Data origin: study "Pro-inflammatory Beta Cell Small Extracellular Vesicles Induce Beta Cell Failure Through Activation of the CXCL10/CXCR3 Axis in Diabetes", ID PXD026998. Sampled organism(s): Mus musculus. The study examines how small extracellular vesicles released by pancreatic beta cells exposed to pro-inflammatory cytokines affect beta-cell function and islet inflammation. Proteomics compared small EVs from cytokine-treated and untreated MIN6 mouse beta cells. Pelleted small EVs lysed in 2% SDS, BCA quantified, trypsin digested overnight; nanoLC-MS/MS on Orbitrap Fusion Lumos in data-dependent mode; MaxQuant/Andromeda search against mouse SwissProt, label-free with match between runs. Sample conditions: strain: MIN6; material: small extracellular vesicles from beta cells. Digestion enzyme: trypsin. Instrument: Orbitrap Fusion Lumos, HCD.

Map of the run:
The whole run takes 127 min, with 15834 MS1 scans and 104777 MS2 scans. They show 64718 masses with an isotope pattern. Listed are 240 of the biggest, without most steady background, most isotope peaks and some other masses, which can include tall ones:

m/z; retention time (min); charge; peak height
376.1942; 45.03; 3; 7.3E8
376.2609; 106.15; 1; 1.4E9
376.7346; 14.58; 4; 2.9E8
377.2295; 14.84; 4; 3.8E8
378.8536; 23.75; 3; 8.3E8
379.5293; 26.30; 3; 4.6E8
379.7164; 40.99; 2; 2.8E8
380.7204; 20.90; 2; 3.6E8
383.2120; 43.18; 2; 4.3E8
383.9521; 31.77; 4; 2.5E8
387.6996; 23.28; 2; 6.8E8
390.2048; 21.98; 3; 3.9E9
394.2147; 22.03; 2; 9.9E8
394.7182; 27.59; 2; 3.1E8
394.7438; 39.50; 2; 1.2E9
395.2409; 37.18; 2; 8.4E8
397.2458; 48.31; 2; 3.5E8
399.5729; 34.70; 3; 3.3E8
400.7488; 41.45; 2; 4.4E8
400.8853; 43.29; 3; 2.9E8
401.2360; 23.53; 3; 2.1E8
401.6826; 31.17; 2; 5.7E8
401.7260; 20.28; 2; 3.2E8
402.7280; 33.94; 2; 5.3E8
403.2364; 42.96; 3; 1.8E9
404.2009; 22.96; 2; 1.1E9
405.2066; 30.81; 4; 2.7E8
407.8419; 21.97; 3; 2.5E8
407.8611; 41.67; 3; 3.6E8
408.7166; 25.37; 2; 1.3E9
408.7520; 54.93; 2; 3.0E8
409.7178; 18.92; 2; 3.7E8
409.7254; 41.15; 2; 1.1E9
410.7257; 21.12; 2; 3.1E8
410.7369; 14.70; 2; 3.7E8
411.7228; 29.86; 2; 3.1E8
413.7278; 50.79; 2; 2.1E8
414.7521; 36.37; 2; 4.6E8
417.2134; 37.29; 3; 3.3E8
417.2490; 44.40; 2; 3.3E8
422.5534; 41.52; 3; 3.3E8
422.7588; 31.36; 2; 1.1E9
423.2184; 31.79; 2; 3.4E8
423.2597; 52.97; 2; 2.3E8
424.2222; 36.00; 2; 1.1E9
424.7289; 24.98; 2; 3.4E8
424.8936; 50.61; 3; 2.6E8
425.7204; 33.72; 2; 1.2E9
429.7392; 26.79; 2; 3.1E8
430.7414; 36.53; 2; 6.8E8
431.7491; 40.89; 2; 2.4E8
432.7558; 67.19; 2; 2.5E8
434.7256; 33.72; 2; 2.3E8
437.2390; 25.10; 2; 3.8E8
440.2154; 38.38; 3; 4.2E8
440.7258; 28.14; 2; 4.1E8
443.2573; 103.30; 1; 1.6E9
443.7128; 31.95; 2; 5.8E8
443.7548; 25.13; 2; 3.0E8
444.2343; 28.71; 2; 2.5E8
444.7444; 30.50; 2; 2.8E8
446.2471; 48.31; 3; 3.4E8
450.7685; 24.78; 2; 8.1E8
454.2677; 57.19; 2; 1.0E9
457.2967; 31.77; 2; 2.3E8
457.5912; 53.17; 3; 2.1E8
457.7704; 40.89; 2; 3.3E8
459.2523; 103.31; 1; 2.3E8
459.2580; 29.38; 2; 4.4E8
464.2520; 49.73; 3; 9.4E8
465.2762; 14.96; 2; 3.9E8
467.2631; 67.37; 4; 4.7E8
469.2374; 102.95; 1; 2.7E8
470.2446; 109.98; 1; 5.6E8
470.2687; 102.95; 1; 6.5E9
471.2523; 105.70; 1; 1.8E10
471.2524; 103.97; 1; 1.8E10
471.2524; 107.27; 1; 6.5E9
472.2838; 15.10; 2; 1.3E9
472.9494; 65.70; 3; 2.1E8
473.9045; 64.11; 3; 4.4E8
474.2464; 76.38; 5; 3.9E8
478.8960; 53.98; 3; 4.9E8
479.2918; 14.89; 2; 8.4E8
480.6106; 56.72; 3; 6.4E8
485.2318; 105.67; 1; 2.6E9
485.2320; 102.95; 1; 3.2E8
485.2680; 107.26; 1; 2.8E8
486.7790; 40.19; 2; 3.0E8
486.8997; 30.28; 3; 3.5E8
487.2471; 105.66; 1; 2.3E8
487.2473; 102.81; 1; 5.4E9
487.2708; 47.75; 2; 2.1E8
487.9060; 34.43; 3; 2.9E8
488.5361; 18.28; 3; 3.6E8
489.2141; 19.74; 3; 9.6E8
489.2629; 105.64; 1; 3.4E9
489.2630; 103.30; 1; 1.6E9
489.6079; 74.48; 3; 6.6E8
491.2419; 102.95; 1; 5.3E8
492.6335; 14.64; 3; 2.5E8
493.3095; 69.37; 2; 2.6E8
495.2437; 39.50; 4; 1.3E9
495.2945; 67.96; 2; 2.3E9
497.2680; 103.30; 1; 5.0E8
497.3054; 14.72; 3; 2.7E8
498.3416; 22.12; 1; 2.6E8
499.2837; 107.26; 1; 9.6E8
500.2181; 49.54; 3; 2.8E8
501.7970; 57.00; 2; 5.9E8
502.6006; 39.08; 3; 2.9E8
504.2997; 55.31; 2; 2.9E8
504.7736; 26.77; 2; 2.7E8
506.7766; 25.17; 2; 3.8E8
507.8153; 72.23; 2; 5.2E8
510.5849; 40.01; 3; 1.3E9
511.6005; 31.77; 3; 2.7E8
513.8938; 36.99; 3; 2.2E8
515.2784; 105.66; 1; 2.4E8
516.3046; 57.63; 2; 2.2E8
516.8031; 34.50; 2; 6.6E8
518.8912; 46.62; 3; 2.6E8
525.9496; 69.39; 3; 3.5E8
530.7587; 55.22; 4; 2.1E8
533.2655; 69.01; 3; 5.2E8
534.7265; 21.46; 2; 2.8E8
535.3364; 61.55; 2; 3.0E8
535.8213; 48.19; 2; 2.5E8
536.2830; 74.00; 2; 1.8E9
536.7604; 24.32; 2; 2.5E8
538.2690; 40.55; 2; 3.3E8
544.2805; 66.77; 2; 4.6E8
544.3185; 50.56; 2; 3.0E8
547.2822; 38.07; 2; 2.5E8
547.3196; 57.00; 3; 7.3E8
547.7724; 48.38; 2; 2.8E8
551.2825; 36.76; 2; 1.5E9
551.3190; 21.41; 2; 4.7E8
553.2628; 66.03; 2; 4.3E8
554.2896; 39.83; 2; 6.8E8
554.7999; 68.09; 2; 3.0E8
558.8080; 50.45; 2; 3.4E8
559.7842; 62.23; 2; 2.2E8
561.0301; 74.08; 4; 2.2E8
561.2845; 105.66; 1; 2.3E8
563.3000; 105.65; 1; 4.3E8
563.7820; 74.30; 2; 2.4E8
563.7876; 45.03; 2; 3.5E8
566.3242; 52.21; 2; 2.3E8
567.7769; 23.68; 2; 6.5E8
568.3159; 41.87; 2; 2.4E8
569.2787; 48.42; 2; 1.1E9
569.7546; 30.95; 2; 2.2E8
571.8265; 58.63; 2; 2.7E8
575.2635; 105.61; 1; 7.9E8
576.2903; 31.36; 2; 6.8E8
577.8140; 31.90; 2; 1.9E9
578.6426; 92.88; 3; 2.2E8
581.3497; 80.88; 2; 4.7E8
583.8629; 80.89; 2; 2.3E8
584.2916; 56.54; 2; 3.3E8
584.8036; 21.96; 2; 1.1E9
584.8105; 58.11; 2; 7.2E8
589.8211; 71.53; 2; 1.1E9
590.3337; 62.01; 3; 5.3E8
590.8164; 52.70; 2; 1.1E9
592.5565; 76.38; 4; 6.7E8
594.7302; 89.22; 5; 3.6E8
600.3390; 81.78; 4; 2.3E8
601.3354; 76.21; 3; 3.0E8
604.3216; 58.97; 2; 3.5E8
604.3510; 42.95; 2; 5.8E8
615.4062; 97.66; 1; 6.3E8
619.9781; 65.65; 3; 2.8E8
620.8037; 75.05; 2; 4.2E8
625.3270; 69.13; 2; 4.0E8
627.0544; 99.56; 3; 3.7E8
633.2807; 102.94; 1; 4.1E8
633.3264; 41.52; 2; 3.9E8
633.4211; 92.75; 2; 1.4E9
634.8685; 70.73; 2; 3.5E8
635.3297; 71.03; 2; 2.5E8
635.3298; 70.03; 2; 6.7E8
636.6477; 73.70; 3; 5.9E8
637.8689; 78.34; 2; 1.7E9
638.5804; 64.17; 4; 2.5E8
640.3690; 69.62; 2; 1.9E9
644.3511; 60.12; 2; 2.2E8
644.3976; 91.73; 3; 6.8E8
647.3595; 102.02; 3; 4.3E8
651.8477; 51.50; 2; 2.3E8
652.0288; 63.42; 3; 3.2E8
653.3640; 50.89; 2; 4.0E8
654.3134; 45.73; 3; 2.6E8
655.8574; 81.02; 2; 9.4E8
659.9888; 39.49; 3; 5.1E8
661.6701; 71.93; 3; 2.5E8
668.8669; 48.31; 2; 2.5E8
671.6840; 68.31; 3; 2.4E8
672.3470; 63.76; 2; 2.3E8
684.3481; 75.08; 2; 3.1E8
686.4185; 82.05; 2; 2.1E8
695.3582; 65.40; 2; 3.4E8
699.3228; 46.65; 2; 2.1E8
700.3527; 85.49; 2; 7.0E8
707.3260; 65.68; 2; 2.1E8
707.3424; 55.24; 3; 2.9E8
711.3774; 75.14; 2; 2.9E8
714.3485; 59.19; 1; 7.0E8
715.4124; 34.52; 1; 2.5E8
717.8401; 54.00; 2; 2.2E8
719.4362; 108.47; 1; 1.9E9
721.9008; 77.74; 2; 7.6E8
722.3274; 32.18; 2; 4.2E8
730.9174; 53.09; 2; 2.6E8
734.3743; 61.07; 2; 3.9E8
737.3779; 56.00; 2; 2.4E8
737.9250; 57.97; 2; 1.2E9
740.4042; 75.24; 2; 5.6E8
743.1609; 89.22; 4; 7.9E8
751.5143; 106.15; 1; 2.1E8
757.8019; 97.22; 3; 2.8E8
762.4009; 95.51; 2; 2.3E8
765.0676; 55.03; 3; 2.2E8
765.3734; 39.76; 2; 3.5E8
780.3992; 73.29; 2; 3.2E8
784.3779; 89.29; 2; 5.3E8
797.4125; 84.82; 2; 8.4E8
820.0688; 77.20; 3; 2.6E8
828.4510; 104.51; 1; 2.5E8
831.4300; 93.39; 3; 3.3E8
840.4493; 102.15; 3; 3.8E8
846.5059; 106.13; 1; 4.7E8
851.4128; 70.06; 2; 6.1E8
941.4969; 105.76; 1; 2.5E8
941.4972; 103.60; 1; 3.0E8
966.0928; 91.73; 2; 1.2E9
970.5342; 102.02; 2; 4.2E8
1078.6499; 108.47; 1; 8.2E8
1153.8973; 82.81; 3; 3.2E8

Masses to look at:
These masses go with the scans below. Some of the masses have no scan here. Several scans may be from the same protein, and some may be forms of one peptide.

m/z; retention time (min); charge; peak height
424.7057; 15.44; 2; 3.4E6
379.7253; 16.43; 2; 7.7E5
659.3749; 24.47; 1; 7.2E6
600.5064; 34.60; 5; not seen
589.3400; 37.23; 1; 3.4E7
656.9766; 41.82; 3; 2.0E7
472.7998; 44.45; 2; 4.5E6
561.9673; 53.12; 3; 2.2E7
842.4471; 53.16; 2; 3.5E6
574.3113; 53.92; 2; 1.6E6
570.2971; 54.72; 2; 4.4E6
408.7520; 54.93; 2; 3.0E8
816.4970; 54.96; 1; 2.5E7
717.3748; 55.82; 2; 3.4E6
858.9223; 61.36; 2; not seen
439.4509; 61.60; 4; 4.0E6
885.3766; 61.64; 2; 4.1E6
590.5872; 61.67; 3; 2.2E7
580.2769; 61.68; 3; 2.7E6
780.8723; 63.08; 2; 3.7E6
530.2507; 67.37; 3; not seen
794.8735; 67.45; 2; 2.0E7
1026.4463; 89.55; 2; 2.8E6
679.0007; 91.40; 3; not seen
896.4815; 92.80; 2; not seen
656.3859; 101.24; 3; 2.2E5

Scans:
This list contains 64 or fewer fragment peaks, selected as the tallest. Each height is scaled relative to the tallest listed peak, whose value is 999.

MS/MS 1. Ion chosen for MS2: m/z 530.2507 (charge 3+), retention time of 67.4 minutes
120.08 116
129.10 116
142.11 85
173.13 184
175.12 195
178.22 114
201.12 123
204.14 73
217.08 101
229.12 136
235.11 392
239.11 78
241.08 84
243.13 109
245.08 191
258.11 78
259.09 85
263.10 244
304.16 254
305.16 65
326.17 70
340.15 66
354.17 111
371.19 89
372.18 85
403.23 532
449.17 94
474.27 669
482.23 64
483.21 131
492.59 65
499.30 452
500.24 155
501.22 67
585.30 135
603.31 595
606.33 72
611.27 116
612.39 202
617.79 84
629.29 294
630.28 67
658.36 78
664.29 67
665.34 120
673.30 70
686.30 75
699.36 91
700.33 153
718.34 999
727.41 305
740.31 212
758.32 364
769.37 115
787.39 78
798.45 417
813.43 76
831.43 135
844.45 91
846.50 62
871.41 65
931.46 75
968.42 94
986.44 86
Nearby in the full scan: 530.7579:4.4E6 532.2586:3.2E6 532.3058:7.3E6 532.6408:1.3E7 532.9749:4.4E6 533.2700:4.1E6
Fragment ions: 175.12 [y(1)+], 201.12 [internal LD-CO], 217.08 [internal DE-CO], 229.12 [internal LD], 241.08 [b(2)-NH3+], 243.13 [internal EL], 245.08 [internal DE], 258.11 [b(2)+], 259.09 [internal EE], 304.16 [y(2)+], 354.17 [b(3)-NH3+], 371.19 [b(3)+], 372.18 [internal ELE], 403.23 [y(3)+], 474.27 [y(4)+], 482.23 [b(4)-H2O+], 483.21 [b(4)-NH3+], 500.24 [b(4)+], 585.30 [y(5)-H2O+], 603.31 [y(5)+], 611.27 [b(5)-H2O+], 700.33 [y(6)-H2O+], 718.34 [y(6)+], 740.31 [b(6)-H2O+], 758.32 [b(6)+], 831.43 [y(7)+], 871.41 [b(7)+], 968.42 [b(8)-H2O+], 986.44 [b(8)+]
Proposed peptide: QELEEELDEAVER
P(correct): 99%
Likely interfering peptide: DFADIPNLR, 2+, precursor 530.78. Ions: 263.10 [b(2)+], 449.17 [b(4)+], 499.30 [y(4)+], 612.39 [y(5)+], 727.41 [y(6)+], 798.45 [y(7)+]

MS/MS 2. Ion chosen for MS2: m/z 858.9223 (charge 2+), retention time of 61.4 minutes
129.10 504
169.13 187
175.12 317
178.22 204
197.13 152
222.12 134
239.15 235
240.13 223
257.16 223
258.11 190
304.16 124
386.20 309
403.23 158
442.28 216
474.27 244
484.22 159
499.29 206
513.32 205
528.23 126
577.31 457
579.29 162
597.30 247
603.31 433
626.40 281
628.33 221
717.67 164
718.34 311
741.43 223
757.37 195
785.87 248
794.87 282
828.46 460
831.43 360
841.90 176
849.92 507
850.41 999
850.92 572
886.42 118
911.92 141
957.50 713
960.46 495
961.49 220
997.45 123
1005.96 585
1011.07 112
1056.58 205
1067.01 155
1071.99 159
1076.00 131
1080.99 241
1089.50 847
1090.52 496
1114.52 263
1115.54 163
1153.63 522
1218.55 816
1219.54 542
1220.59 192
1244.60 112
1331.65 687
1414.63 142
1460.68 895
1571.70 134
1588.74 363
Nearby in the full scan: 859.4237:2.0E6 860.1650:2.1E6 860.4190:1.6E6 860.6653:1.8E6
Compared with scan 1, the neutral mass is about 128.10 Da heavier. The peaks in common include scan 1's y(1)+, y(2)+, y(3)+, y(4)+, y(5)+, y(6)+ and y(7)+. Shifted by that mass: scan 1's b(2)+ to 386.20 (b(3)+ here), b(3)+ to 499.29 (b(4)+ here), b(4)+ to 628.33 (b(5)+ here), b(6)+ to 886.42 (b(7)+ here), b(8)+ to 1114.52 (b(9)+ here).
Fragment ions: 175.12 [y(1)+], 239.15 [b(2)-H2O+], 240.13 [b(2)-NH3+], 257.16 [b(2)+], 258.11 [internal QE], 304.16 [y(2)+], 386.20 [b(3)+], 403.23 [y(3)+], 474.27 [y(4)+], 499.29 [b(4)+], 603.31 [y(5)+], 628.33 [b(5)+], 718.34 [y(6)+], 757.37 [b(6)+], 785.87 [y(13)-H2O++], 794.87 [y(13)++], 831.43 [y(7)+], 849.92 [parent-H2O++], 850.41 [parent-NH3++], 886.42 [b(7)+], 960.46 [y(8)+], 1089.50 [y(9)+], 1114.52 [b(9)+], 1218.55 [y(10)+], 1331.65 [y(11)+], 1460.68 [y(12)+], 1571.70 [y(13)-NH3+], 1588.74 [y(13)+]
Proposed peptide: KQELEEELDEAVER
P(correct): 99%

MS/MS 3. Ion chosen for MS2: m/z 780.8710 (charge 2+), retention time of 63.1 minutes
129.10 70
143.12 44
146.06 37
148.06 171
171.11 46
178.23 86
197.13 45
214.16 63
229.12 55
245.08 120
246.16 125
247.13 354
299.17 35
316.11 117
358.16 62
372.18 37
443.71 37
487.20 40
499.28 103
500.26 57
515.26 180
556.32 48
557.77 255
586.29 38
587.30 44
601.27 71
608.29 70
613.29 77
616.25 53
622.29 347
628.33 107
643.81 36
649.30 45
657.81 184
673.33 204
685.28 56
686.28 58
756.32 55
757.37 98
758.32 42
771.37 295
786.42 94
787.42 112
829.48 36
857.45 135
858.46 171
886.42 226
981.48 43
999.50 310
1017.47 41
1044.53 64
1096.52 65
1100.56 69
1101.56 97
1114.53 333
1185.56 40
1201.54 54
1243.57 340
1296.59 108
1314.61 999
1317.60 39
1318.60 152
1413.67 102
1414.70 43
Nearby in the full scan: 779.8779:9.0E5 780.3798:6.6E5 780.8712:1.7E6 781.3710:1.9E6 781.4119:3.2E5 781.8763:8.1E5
Relative to scan 2, this peptide measures about 156.10 Da lighter. Recurring here: scan 2's b(4)+, b(5)+, b(6)+, b(7)+ and b(9)+. Shifted by that mass: scan 2's y(2)+ to 148.06 (y(1)+ here), y(3)+ to 247.13 (y(2)+ here).
Fragment ions: 143.12 [internal AV-CO], 148.06 [y(1)+], 171.11 [internal AV], 229.12 [y(2)-H2O+], 245.08 [internal DE], 247.13 [y(2)+], 316.11 [internal DEA], 358.16 [internal ELD], 372.18 [internal ELE], 443.71 [b(7)++], 487.20 [internal EELD], 499.28 [b(4)+], 500.26 [b(8)++], 557.77 [b(9)++], 613.29 [b(10)-H2O++], 622.29 [b(10)++], 628.33 [b(5)+], 649.30 [b(11)-NH3++], 657.81 [b(11)++], 757.37 [b(6)+], 886.42 [b(7)+], 999.50 [b(8)+], 1096.52 [b(9)-H2O+], 1114.53 [b(9)+], 1243.57 [b(10)+], 1296.59 [b(11)-H2O+], 1314.61 [b(11)+], 1413.67 [b(12)+]
Proposed peptide: KQELEEELDEAVE
P(correct): 99%

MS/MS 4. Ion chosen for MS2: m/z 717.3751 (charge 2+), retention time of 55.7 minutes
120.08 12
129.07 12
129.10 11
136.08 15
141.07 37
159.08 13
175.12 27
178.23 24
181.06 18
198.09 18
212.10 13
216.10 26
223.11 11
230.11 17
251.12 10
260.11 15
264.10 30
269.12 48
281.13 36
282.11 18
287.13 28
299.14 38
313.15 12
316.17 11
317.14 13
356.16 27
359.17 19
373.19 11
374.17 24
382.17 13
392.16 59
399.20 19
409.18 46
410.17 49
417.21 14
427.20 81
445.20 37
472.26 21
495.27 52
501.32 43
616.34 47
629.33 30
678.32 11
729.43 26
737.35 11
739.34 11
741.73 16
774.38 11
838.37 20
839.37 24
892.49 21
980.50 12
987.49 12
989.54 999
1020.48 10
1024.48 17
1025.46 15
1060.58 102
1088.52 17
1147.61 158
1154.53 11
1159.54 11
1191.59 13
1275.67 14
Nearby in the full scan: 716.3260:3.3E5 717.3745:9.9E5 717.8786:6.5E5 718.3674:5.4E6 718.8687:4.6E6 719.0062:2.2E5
Fragment ions: 136.08 [immonium Y], 141.07 [b(2)-H2O+], 159.08 [b(2)+], 175.12 [y(1)+], 198.09 [internal QS-H2O], 212.10 [internal TQ-H2O], 216.10 [internal QS], 230.11 [internal TQ], 269.12 [b(3)-H2O+], 287.13 [b(3)+], 299.14 [internal TQS-H2O], 317.14 [internal TQS], 356.16 [b(4)-H2O+], 374.17 [b(4)+], 417.21 [a(5)+], 427.20 [b(5)-H2O+], 445.20 [b(5)+], 495.27 [y(8)++], 501.32 [y(4)+], 616.34 [y(5)+], 629.33 [y(11)-H2O++], 729.43 [y(6)+], 892.49 [y(7)+], 989.54 [y(8)+], 1060.58 [y(9)+], 1147.61 [y(10)+], 1275.67 [y(11)+]
Proposed peptide: GTQSAPYIDQVVR
P(correct): 99%

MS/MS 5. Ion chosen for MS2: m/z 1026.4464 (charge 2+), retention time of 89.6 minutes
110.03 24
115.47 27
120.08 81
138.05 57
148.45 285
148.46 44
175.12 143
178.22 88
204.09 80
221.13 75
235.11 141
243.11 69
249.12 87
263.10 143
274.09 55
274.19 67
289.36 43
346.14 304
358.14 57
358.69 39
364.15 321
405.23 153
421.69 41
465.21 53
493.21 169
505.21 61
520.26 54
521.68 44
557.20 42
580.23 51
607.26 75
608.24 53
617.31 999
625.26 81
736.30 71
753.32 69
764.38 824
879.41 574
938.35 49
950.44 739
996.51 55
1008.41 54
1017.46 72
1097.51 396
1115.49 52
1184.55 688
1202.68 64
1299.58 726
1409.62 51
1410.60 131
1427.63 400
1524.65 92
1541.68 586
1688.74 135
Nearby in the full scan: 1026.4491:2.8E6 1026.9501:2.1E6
Fragment ions: 120.08 [immonium F], 175.12 [y(1)+], 221.13 [internal FT-CO], 235.11 [a(2)+], 243.11 [internal NQ], 249.12 [internal FT], 263.10 [b(2)+], 274.19 [y(2)+], 346.14 [b(3)-H2O+], 358.14 [internal NQD], 364.15 [b(3)+], 405.23 [y(3)+], 493.21 [b(4)-H2O+], 520.26 [y(4)+], 607.26 [b(5)-H2O+], 608.24 [b(5)-NH3+], 617.31 [y(5)+], 625.26 [b(5)+], 736.30 [b(6)-NH3+], 753.32 [b(6)+], 764.38 [y(6)+], 879.41 [y(7)+], 938.35 [b(8)-NH3+], 950.44 [y(8)+], 1097.51 [y(9)+], 1184.55 [y(10)+], 1299.58 [y(11)+], 1409.62 [y(12)-H2O+], 1410.60 [y(12)-NH3+], 1427.63 [y(12)+], 1524.65 [y(13)-NH3+], 1541.68 [y(13)+], 1688.74 [y(14)+]
Proposed peptide: DFTFNQDSFADFPDMVR
P(correct): 99%

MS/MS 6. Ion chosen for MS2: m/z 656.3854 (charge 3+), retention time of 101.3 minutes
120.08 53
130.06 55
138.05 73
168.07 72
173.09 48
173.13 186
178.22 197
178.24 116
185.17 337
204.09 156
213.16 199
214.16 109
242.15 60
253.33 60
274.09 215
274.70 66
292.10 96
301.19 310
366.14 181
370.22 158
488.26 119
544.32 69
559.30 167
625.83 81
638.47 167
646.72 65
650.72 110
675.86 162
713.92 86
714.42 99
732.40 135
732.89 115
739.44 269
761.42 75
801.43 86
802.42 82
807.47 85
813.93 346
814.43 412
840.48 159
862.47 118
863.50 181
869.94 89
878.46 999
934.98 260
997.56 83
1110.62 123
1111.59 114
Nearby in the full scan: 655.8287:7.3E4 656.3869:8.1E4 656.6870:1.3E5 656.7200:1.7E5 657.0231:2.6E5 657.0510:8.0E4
Fragment ions: no assignments
Proposed peptide: not identified

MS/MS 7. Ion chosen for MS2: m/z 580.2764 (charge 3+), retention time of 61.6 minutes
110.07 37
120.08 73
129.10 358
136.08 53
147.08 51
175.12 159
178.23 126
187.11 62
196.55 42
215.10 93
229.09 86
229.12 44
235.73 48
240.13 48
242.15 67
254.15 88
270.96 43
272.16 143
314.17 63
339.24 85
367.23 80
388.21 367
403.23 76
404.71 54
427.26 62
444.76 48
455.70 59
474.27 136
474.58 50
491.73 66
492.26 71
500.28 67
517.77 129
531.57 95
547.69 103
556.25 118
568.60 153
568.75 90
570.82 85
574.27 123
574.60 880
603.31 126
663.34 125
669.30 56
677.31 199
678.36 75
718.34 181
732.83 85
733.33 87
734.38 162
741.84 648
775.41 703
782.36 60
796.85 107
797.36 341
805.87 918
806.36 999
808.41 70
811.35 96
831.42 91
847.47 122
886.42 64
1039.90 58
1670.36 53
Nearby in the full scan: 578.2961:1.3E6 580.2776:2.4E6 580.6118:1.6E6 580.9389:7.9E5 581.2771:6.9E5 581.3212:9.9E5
Compared with scan 2, the neutral mass is about 21.98 Da heavier. Recurring here: that scan's y(1)+, y(3)+, y(4)+, y(5)+, y(6)+ and y(7)+. Shifted by that mass, divided by the ion's charge: scan 2's y(13)++ to 805.87.
Fragment ions: 120.08 [b(2)-H2O++], 175.12 [y(1)+], 229.12 [y(4)-NH3++], 240.13 [b(2)-NH3+], 403.23 [y(3)+], 474.27 [y(4)+], 491.73 [y(8)++], 556.25 [y(9)++], 568.75 [b(9)++], 574.27 [parent-H2O+++], 574.60 [parent-NH3+++], 603.31 [y(5)+], 677.31 [y(11)++], 718.34 [y(6)+], 732.83 [y(12)-H2O++], 733.33 [y(12)-NH3++], 741.84 [y(12)++], 796.85 [y(13)-H2O++], 797.36 [y(13)-NH3++], 805.87 [y(13)++], 806.36 [y(13)++ 13C], 831.42 [y(7)+]
Proposed peptide: KQELEEELDEAVER, carrying a sodium ion in place of a proton (+21.982 Da) at an undetermined site
P(correct): 90%

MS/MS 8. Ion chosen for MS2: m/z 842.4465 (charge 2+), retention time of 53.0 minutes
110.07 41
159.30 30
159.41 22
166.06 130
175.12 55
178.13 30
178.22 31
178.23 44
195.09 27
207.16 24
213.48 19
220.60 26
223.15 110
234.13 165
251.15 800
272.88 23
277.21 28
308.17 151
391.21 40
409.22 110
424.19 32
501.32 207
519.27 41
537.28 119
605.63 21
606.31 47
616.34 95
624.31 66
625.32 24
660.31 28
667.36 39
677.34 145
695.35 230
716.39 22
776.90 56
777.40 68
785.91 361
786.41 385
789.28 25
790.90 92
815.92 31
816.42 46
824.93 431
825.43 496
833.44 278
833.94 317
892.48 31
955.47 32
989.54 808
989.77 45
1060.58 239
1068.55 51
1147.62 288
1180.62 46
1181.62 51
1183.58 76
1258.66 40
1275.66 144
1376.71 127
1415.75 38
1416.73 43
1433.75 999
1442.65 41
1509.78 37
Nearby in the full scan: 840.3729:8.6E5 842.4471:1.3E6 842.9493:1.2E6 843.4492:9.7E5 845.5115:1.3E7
Compared with scan 4, the neutral mass is about 250.14 Da heavier. The peaks in common include scan 4's y(1)+, y(4)+, y(5)+, y(7)+, y(8)+, y(9)+, y(10)+ and y(11)+. Shifted by that mass: scan 4's b(2)+ to 409.22 (b(4)+ here), b(3)+ to 537.28 (b(5)+ here), b(4)+ to 624.31 (b(6)+ here), b(5)+ to 695.35 (b(7)+ here).
Fragment ions: 110.07 [immonium H], 175.12 [y(1)+], 195.09 [internal HG], 223.15 [a(2)+], 251.15 [b(2)+], 308.17 [b(3)+], 391.21 [b(4)-H2O+], 409.22 [b(4)+], 424.19 [internal HGTQ], 501.32 [y(4)+], 519.27 [b(5)-H2O+], 537.28 [b(5)+], 606.31 [b(6)-H2O+], 616.34 [y(5)+], 624.31 [b(6)+], 667.36 [a(7)+], 677.34 [b(7)-H2O+], 695.35 [b(7)+], 776.90 [y(14)-H2O++], 777.40 [y(14)-NH3++], 785.91 [y(14)++], 786.41 [y(14)++ 13C], 833.44 [parent-H2O++], 833.94 [parent-NH3++], 892.48 [y(7)+], 955.47 [b(9)+], 989.54 [y(8)+], 1060.58 [y(9)+], 1068.55 [b(10)+], 1147.62 [y(10)+], 1183.58 [b(11)+], 1258.66 [y(11)-NH3+], 1275.66 [y(11)+], 1376.71 [y(12)+], 1415.75 [y(13)-H2O+], 1416.73 [y(13)-NH3+], 1433.75 [y(13)+], 1509.78 [b(14)+]
Proposed peptide: LHGTQSAPYIDQVVR
P(correct): 99%

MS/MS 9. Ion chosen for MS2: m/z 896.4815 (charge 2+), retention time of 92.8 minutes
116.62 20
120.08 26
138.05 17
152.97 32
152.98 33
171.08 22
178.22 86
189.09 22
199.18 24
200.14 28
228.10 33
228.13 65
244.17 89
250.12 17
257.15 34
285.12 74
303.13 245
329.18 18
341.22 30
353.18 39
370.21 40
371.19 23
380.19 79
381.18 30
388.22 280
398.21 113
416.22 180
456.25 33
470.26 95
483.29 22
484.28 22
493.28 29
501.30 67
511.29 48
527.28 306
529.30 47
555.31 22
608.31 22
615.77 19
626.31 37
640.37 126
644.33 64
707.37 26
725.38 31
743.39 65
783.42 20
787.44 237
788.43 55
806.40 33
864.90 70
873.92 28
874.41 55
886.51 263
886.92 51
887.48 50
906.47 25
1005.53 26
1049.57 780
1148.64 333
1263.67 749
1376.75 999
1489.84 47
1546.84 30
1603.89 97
Fragment ions: 120.08 [immonium F], 171.08 [b(2)-H2O+], 189.09 [b(2)+], 228.10 [b(3)-H2O+], 228.13 [internal GGI], 244.17 [y(2)+], 285.12 [b(4)-H2O+], 303.13 [b(4)+], 329.18 [internal TGGI], 341.22 [internal GGIL], 381.18 [internal GPEP], 388.22 [a(5)+], 398.21 [b(5)-H2O+], 416.22 [b(5)+], 470.26 [y(4)+], 501.30 [a(6)+], 511.29 [b(6)-H2O+], 527.28 [y(5)+], 529.30 [b(6)+], 626.31 [b(7)-H2O+], 640.37 [y(6)+], 644.33 [b(7)+], 725.38 [b(8)-H2O+], 743.39 [b(8)+], 787.44 [y(7)+], 886.51 [y(8)+], 887.48 [parent-H2O++], 1005.53 [b(10)+], 1049.57 [y(9)+], 1148.64 [y(10)+], 1263.67 [y(11)+], 1376.75 [y(12)+], 1489.84 [y(13)+], 1603.89 [y(15)+]
Proposed peptide: STGGILDVYVFLGPEPK
P(correct): 99%

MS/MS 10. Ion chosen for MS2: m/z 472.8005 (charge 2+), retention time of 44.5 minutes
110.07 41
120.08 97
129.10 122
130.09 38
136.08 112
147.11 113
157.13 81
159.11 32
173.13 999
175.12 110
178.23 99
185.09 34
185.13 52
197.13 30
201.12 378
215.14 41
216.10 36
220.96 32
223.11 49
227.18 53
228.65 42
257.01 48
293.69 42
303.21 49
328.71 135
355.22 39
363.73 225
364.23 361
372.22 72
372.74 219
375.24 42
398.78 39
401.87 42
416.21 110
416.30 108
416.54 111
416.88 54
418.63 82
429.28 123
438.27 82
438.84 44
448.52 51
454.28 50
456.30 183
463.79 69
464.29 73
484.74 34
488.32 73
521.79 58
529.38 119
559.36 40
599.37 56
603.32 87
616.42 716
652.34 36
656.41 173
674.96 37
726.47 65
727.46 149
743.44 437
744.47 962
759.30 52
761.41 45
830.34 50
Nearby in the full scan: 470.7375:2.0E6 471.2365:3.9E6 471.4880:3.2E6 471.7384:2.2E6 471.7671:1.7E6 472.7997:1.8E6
Fragment ions: 129.10 [y(1)-H2O+], 130.09 [y(1)-NH3+], 147.11 [y(1)+], 173.13 [a(2)+], 201.12 [b(2)+], 216.10 [internal QS], 227.18 [internal IL], 303.21 [y(2)+], 363.73 [y(6)-H2O++], 364.23 [y(6)-NH3++], 372.74 [y(6)++], 416.21 [b(4)+], 416.30 [y(3)+], 429.28 [y(7)++], 463.79 [parent-H2O++], 464.29 [parent-NH3++], 529.38 [y(4)+], 616.42 [y(5)+], 726.47 [y(6)-H2O+], 727.46 [y(6)-NH3+], 744.47 [y(6)+]
Proposed peptide: SLQSILRK
P(correct): 99%

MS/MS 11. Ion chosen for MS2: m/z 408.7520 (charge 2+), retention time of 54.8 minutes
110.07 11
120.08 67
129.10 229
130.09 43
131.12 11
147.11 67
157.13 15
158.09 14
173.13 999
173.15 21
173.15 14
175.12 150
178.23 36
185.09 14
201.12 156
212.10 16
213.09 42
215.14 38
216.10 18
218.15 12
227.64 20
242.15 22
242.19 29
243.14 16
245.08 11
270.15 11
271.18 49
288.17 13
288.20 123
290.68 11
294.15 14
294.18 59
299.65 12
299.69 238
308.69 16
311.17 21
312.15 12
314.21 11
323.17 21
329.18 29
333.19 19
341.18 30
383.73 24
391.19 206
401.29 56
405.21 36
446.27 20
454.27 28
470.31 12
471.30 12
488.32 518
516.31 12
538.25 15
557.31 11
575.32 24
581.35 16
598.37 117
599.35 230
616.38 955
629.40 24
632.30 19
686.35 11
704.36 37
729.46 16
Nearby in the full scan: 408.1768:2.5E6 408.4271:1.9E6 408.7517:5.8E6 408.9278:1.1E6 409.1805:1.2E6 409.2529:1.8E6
Compared with scan 10, this peptide measures about 128.10 Da lighter. Shared peaks include that scan's b(2)+. Shifted by that mass: scan 10's y(2)+ to 175.12 (y(1)+ here), y(3)+ to 288.20 (y(2)+ here), y(4)+ to 401.29 (y(3)+ here), y(5)+ to 488.32 (y(4)+ here), y(6)+ to 616.38 (y(5)+ here).
Fragment ions: 158.09 [y(1)-NH3+], 173.13 [a(2)+], 175.12 [y(1)+], 201.12 [b(2)+], 216.10 [internal QS], 242.15 [internal LQ], 271.18 [y(2)-NH3+], 288.20 [y(2)+], 299.69 [y(5)-H2O++], 308.69 [y(5)++], 311.17 [b(3)-H2O+], 312.15 [b(3)-NH3+], 314.21 [internal SIL], 329.18 [b(3)+], 401.29 [y(3)+], 470.31 [y(4)-H2O+], 471.30 [y(4)-NH3+], 488.32 [y(4)+], 598.37 [y(5)-H2O+], 599.35 [y(5)-NH3+], 616.38 [y(5)+]
Proposed peptide: SLQSILR
P(correct): 99%

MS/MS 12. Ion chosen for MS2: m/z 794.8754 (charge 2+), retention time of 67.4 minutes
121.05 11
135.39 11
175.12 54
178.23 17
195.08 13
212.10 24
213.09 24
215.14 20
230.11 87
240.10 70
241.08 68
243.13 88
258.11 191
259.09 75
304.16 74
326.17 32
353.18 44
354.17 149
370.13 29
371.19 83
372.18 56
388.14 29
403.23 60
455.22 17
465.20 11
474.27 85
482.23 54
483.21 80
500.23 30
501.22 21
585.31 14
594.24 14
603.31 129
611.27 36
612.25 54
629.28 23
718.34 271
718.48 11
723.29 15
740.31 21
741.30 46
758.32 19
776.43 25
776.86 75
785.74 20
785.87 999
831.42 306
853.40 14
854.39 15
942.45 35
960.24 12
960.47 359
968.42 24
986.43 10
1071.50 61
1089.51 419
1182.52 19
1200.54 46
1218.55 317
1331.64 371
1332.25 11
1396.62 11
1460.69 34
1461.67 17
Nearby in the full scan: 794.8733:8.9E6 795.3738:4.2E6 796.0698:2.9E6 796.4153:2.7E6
Same neutral mass as scan 1, in a different charge state and at about the same time. The peaks in common include that scan's b(8)+, y(1)+, y(2)+, y(3)+, y(4)+, y(5)+, y(6)+ and y(7)+.
Fragment ions: 175.12 [y(1)+], 215.14 [internal EL-CO], 230.11 [a(2)+], 240.10 [b(2)-H2O+], 241.08 [b(2)-NH3+], 243.13 [internal EL], 258.11 [b(2)+], 259.09 [internal EE], 304.16 [y(2)+], 353.18 [b(3)-H2O+], 354.17 [b(3)-NH3+], 370.13 [internal EEE-H2O], 371.19 [b(3)+], 372.18 [internal ELE], 388.14 [internal EEE], 403.23 [y(3)+], 474.27 [y(4)+], 482.23 [b(4)-H2O+], 483.21 [b(4)-NH3+], 500.23 [b(4)+], 501.22 [internal ELEE], 585.31 [y(5)-H2O+], 603.31 [y(5)+], 611.27 [b(5)-H2O+], 612.25 [b(5)-NH3+], 629.28 [b(5)+], 718.34 [y(6)+], 740.31 [b(6)-H2O+], 741.30 [b(6)-NH3+], 758.32 [b(6)+], 785.87 [parent-H2O++], 831.42 [y(7)+], 853.40 [b(7)-H2O+], 854.39 [b(7)-NH3+], 942.45 [y(8)-H2O+], 960.47 [y(8)+], 968.42 [b(8)-H2O+], 986.43 [b(8)+], 1071.50 [y(9)-H2O+], 1089.51 [y(9)+], 1200.54 [y(10)-H2O+], 1218.55 [y(10)+], 1331.64 [y(11)+], 1396.62 [b(12)-H2O+], 1460.69 [y(12)+]
Proposed peptide: QELEEELDEAVER
P(correct): 99%

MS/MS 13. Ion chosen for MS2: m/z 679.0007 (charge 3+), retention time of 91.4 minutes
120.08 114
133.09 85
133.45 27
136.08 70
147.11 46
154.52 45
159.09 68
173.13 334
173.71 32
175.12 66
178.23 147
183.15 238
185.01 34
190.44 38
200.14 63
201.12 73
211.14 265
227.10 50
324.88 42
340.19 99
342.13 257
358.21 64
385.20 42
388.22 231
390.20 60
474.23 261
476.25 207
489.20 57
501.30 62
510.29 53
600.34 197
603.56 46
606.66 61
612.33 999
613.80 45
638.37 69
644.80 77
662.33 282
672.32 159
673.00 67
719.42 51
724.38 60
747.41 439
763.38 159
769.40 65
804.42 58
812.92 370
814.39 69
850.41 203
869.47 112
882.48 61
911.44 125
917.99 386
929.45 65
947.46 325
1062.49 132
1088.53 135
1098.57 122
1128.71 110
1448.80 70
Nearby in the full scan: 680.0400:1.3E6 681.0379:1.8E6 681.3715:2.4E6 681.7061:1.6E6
Fragment ions: 120.08 [immonium F], 159.09 [immonium W], 175.12 [y(1)+], 183.15 [a(2)+], 211.14 [b(2)+], 227.10 [internal PE], 342.13 [internal PED], 358.21 [b(3)+], 390.20 [internal FLE], 474.23 [y(8)++], 476.25 [y(4)+], 489.20 [internal FPED], 600.34 [b(5)+], 644.80 [y(11)++], 662.33 [y(5)+], 673.00 [parent-H2O+++], 719.42 [a(6)+], 747.41 [b(6)+], 763.38 [y(6)+], 850.41 [y(7)+], 929.45 [y(8)-H2O+], 947.46 [y(8)+], 1062.49 [y(9)+], 1088.53 [b(9)+]
Proposed peptide: PLFLEFPEDPSTWSVDR
P(correct): 99%

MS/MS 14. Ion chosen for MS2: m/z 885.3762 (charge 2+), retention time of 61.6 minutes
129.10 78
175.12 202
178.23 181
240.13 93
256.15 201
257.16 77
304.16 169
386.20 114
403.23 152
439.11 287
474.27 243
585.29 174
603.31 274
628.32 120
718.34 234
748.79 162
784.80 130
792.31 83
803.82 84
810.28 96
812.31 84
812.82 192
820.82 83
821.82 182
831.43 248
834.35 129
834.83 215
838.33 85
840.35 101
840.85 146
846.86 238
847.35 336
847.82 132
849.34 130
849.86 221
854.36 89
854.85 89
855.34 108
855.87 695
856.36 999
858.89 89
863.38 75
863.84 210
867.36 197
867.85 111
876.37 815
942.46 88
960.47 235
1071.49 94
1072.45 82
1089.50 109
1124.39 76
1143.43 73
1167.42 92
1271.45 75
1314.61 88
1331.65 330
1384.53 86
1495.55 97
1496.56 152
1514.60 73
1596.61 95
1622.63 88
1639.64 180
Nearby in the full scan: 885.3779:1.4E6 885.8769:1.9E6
Relative to scan 2, this peptide measures about 52.91 Da heavier. Recurring here: scan 2's y(2)+, y(3)+, y(4)+, y(5)+, y(6)+, y(7)+, y(8)+ and y(9)+. Moved by the same mass: scan 2's b(6)+ to 810.28, b(9)+ to 1167.42, y(10)+ to 1271.45, y(11)+ to 1384.53.
Fragment ions: 175.12 [y(1)+], 240.13 [b(2)-NH3+], 257.16 [b(2)+], 304.16 [y(2)+], 386.20 [b(3)+], 403.23 [y(3)+], 474.27 [y(4)+], 585.29 [y(5)-H2O+], 603.31 [y(5)+], 718.34 [y(6)+], 748.79 [y(12)-NH3++], 810.28 [b(6)+], 812.31 [y(13)-H2O++], 812.82 [y(13)-NH3++], 831.43 [y(7)+], 876.37 [parent-H2O++], 942.46 [y(8)-H2O+], 960.47 [y(8)+], 1071.49 [y(9)-H2O+], 1072.45 [y(9)-NH3+], 1089.50 [y(9)+], 1167.42 [b(9)+], 1271.45 [y(10)+], 1384.53 [y(11)+], 1495.55 [y(12)-H2O+], 1496.56 [y(12)-NH3+]
Proposed peptide: KQELEEELDEAVER with an iron(III) ion in place of three protons (+52.911 Da); the site is not settled
P(correct): 90%

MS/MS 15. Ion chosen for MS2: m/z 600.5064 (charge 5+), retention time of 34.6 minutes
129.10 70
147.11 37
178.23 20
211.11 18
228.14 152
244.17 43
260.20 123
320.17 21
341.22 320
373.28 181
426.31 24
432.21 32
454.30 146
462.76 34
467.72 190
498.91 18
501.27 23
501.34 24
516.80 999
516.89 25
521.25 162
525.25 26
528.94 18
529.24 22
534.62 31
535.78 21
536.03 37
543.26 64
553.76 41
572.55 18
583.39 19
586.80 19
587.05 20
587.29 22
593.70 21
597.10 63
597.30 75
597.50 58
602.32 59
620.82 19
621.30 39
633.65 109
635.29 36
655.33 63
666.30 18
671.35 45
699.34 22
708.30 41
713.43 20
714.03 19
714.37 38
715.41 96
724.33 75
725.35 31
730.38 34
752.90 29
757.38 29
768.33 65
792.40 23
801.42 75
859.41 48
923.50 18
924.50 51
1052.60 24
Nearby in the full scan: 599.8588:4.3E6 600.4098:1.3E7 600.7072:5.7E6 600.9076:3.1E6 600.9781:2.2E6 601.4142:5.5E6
Fragment ions: 129.10 [y(1)-H2O+], 147.11 [y(1)+], 244.17 [y(2)+], 498.91 [b(12)+++], 501.27 [y(4)+], 525.25 [b(8)++], 534.62 [y(14)+++], 553.76 [b(9)++], 597.10 [parent-NH3^5], 597.30 [parent-NH3^5 13C], 597.50 [parent-NH3^5 13C2], 602.32 [y(5)+], 633.65 [b(16)+++], 635.29 [b(10)++], 655.33 [b(5)+], 671.35 [b(17)+++], 699.34 [b(11)++], 714.03 [b(18)+++], 730.38 [y(6)+], 752.90 [y(13)++], 792.40 [b(6)+], 801.42 [y(14)++], 859.41 [y(7)+]
Proposed peptide: TYRPHHQEGYKPGPLHIQEQTEQPK
P(correct): 99%

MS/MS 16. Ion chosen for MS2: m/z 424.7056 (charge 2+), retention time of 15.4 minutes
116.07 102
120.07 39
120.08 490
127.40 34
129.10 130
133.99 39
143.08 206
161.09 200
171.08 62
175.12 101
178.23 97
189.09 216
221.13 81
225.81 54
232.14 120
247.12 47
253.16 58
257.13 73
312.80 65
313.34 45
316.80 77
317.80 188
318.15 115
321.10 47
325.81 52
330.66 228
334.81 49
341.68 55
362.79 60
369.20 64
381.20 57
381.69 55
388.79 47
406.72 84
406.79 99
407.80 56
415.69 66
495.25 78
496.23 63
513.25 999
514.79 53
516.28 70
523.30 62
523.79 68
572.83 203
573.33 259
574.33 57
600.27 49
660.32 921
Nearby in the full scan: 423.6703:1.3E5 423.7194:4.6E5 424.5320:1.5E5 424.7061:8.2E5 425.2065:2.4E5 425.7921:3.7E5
Fragment ions: 120.08 [immonium F], 161.09 [a(2)+], 171.08 [b(2)-H2O+], 175.12 [y(1)+], 189.09 [b(2)+], 232.14 [y(2)+], 257.13 [y(5)++], 318.15 [b(3)-H2O+], 330.66 [y(6)++], 369.20 [y(3)+], 381.20 [y(7)++], 415.69 [parent-H2O++], 495.25 [y(5)-H2O+], 496.23 [y(5)-NH3+], 513.25 [y(5)+], 660.32 [y(6)+]
Proposed peptide: STFSGHGR
P(correct): 99%

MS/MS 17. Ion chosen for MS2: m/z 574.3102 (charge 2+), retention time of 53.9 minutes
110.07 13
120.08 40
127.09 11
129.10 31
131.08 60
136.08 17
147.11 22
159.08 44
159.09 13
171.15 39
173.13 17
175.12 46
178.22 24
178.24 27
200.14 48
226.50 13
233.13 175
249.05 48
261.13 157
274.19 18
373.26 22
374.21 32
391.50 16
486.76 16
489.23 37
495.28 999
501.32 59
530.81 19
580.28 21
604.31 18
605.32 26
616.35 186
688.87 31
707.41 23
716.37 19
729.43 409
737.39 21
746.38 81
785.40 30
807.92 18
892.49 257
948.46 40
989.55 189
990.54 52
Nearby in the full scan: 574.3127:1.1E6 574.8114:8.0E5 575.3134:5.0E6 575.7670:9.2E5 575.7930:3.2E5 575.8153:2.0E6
Relative to scan 4, this peptide measures about 286.13 Da lighter. Recurring here: scan 4's y(1)+, y(4)+, y(5)+, y(6)+, y(7)+, y(8)+ and y(8)++. Moved by the same mass: scan 4's b(5)+ to 159.08 (b(2)+ here).
Fragment ions: 131.08 [a(2)+], 136.08 [immonium Y], 159.08 [b(2)+], 175.12 [y(1)+], 233.13 [internal PY-CO], 261.13 [internal PY], 274.19 [y(2)+], 373.26 [y(3)+], 374.21 [internal PYI], 486.76 [y(8)-NH3++], 489.23 [internal PYID], 495.28 [y(8)++], 501.32 [y(4)+], 616.35 [y(5)+], 729.43 [y(6)+], 892.49 [y(7)+], 989.55 [y(8)+]
Proposed peptide: SAPYIDQVVR
P(correct): 99%

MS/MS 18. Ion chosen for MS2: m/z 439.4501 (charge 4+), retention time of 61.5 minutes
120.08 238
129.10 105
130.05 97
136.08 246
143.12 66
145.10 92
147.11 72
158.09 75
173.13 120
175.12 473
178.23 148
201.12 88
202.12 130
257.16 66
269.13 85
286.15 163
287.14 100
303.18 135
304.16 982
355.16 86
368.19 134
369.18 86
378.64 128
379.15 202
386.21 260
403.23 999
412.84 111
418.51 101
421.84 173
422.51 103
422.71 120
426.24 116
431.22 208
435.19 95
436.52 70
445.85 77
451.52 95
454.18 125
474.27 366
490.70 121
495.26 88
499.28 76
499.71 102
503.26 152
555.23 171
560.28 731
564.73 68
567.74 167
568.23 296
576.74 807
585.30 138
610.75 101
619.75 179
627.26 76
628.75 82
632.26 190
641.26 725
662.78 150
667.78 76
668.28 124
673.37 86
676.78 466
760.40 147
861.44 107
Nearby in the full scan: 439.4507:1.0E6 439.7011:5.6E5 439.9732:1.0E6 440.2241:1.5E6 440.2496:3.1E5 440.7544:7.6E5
Compared with scan 2, this peptide measures about 37.94 Da heavier. Shared peaks include scan 2's b(2)+, b(3)+, b(4)+, y(1)+, y(2)+, y(3)+ and y(4)+. Shifted by that mass: that scan's y(5)+ to 641.26.
Fragment ions: 158.09 [y(1)-NH3+], 175.12 [y(1)+], 202.12 [y(3)++], 257.16 [b(2)+], 286.15 [y(2)-H2O+], 287.14 [y(2)-NH3+], 304.16 [y(2)+], 368.19 [b(3)-H2O+], 369.18 [b(3)-NH3+], 378.64 [y(6)++], 386.21 [b(3)+], 403.23 [y(3)+], 435.19 [y(7)++], 474.27 [y(4)+], 490.70 [y(8)-H2O++], 499.28 [b(4)+], 499.71 [y(8)++], 555.23 [y(9)-H2O++], 619.75 [y(10)-H2O++], 628.75 [y(10)++], 632.26 [b(10)-H2O++], 641.26 [y(5)+], 667.78 [b(11)-H2O++], 668.28 [b(11)-NH3++], 676.78 [b(11)++]
Proposed peptide: KQELEEELDEAVER and a calcium ion in place of two protons (+37.947 Da), position not fixed by the fragments
P(correct): 90%

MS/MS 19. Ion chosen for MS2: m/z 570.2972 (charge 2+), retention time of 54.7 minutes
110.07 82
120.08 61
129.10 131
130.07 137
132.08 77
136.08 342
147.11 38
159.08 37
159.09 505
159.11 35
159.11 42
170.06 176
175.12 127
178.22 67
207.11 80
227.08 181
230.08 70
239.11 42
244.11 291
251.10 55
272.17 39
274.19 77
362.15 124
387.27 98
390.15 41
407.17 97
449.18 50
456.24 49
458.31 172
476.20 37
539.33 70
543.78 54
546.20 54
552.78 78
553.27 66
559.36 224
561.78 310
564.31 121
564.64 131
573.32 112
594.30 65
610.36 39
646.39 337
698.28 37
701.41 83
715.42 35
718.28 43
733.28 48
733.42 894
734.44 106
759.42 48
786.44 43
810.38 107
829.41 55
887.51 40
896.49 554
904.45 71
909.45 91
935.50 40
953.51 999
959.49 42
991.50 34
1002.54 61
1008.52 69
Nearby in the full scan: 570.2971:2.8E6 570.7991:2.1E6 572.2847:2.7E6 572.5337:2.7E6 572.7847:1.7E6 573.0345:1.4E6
Fragment ions: 136.08 [immonium Y], 159.09 [immonium W], 175.12 [y(1)+], 244.11 [b(2)+], 251.10 [internal YS], 274.19 [y(2)+], 387.27 [y(3)+], 407.17 [b(3)+], 458.31 [y(4)+], 476.20 [b(4)-H2O+], 559.36 [y(5)+], 561.78 [parent-NH3++], 646.39 [y(6)+], 715.42 [y(7)-H2O+], 733.42 [y(7)+], 896.49 [y(8)+], 935.50 [y(9)-H2O+], 953.51 [y(9)+]
Proposed peptide: WGYSSTAIVR
P(correct): 99%

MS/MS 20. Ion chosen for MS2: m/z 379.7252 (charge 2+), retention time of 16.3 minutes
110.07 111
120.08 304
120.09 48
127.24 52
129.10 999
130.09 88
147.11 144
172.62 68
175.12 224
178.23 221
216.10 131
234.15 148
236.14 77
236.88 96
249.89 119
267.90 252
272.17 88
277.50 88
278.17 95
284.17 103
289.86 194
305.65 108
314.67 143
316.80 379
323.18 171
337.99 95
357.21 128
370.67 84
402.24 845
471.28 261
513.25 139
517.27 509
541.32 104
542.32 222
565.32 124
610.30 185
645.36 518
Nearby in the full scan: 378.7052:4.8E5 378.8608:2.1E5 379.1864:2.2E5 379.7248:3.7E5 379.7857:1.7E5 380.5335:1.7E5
Fragment ions: 129.10 [y(1)-H2O+], 130.09 [y(1)-NH3+], 147.11 [y(1)+], 234.15 [y(2)+], 314.67 [y(6)-NH3++], 323.18 [y(6)++], 357.21 [b(3)+], 402.24 [y(4)+], 517.27 [y(5)+], 645.36 [y(6)+]
Proposed peptide: IKDPASK
P(correct): 95%

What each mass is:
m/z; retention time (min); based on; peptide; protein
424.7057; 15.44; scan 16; STFSGHGR; Gaa
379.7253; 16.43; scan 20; IKDPASK; Gaa
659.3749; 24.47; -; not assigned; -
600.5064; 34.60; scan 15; TYRPHHQEGYKPGPLHIQEQTEQPK; Gaa
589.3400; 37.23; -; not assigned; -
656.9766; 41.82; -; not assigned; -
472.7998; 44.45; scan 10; SLQSILRK; Pcsk2
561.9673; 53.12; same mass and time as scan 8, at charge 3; LHGTQSAPYIDQVVR; Pcsk2
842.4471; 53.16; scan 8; LHGTQSAPYIDQVVR; Pcsk2
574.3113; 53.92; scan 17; SAPYIDQVVR; Pcsk2
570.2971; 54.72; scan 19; WGYSSTAIVR; Gaa
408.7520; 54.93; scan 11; SLQSILR; Pcsk2
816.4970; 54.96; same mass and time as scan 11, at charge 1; SLQSILR; Pcsk2
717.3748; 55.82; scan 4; GTQSAPYIDQVVR; Pcsk2
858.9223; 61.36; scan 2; KQELEEELDEAVER; Pcsk2
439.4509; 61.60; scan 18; KQELEEELDEAVER with a calcium ion in place of two protons (+37.947 Da); the site is not settled; Pcsk2
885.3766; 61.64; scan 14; KQELEEELDEAVER, carrying an iron(III) ion in place of three protons (+52.911 Da) at an undetermined site; Pcsk2
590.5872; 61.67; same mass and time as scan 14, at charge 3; KQELEEELDEAVER, carrying an iron(III) ion in place of three protons (+52.911 Da) at an undetermined site; Pcsk2
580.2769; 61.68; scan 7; KQELEEELDEAVER with a sodium ion in place of a proton (+21.982 Da) (unlocalised); Pcsk2
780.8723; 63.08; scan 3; KQELEEELDEAVE; Pcsk2
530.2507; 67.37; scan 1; QELEEELDEAVER; Pcsk2
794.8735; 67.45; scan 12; QELEEELDEAVER; Pcsk2
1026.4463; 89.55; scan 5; DFTFNQDSFADFPDMVR; Gaa
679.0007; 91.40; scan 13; PLFLEFPEDPSTWSVDR; Gaa
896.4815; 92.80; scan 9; STGGILDVYVFLGPEPK; Gaa
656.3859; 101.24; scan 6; not assigned; -

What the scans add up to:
- Scans 1, 2, 3, 4, 7, 8, 10, 11, 12, 14, 17 and 18: 8 peptides of Neuroendocrine convertase 2 (Pcsk2, P21661). These scans cover residues 590-604 and 615-636 of its 637 residues.
- Scans 5, 9, 13, 15, 16, 19 and 20: 7 peptides of Lysosomal alpha-glucosidase (Gaa, P70699). These scans cover residues 52-76, 183-189, 332-348, 376-385, 413-429, 601-608 and 726-742 of its 953 residues.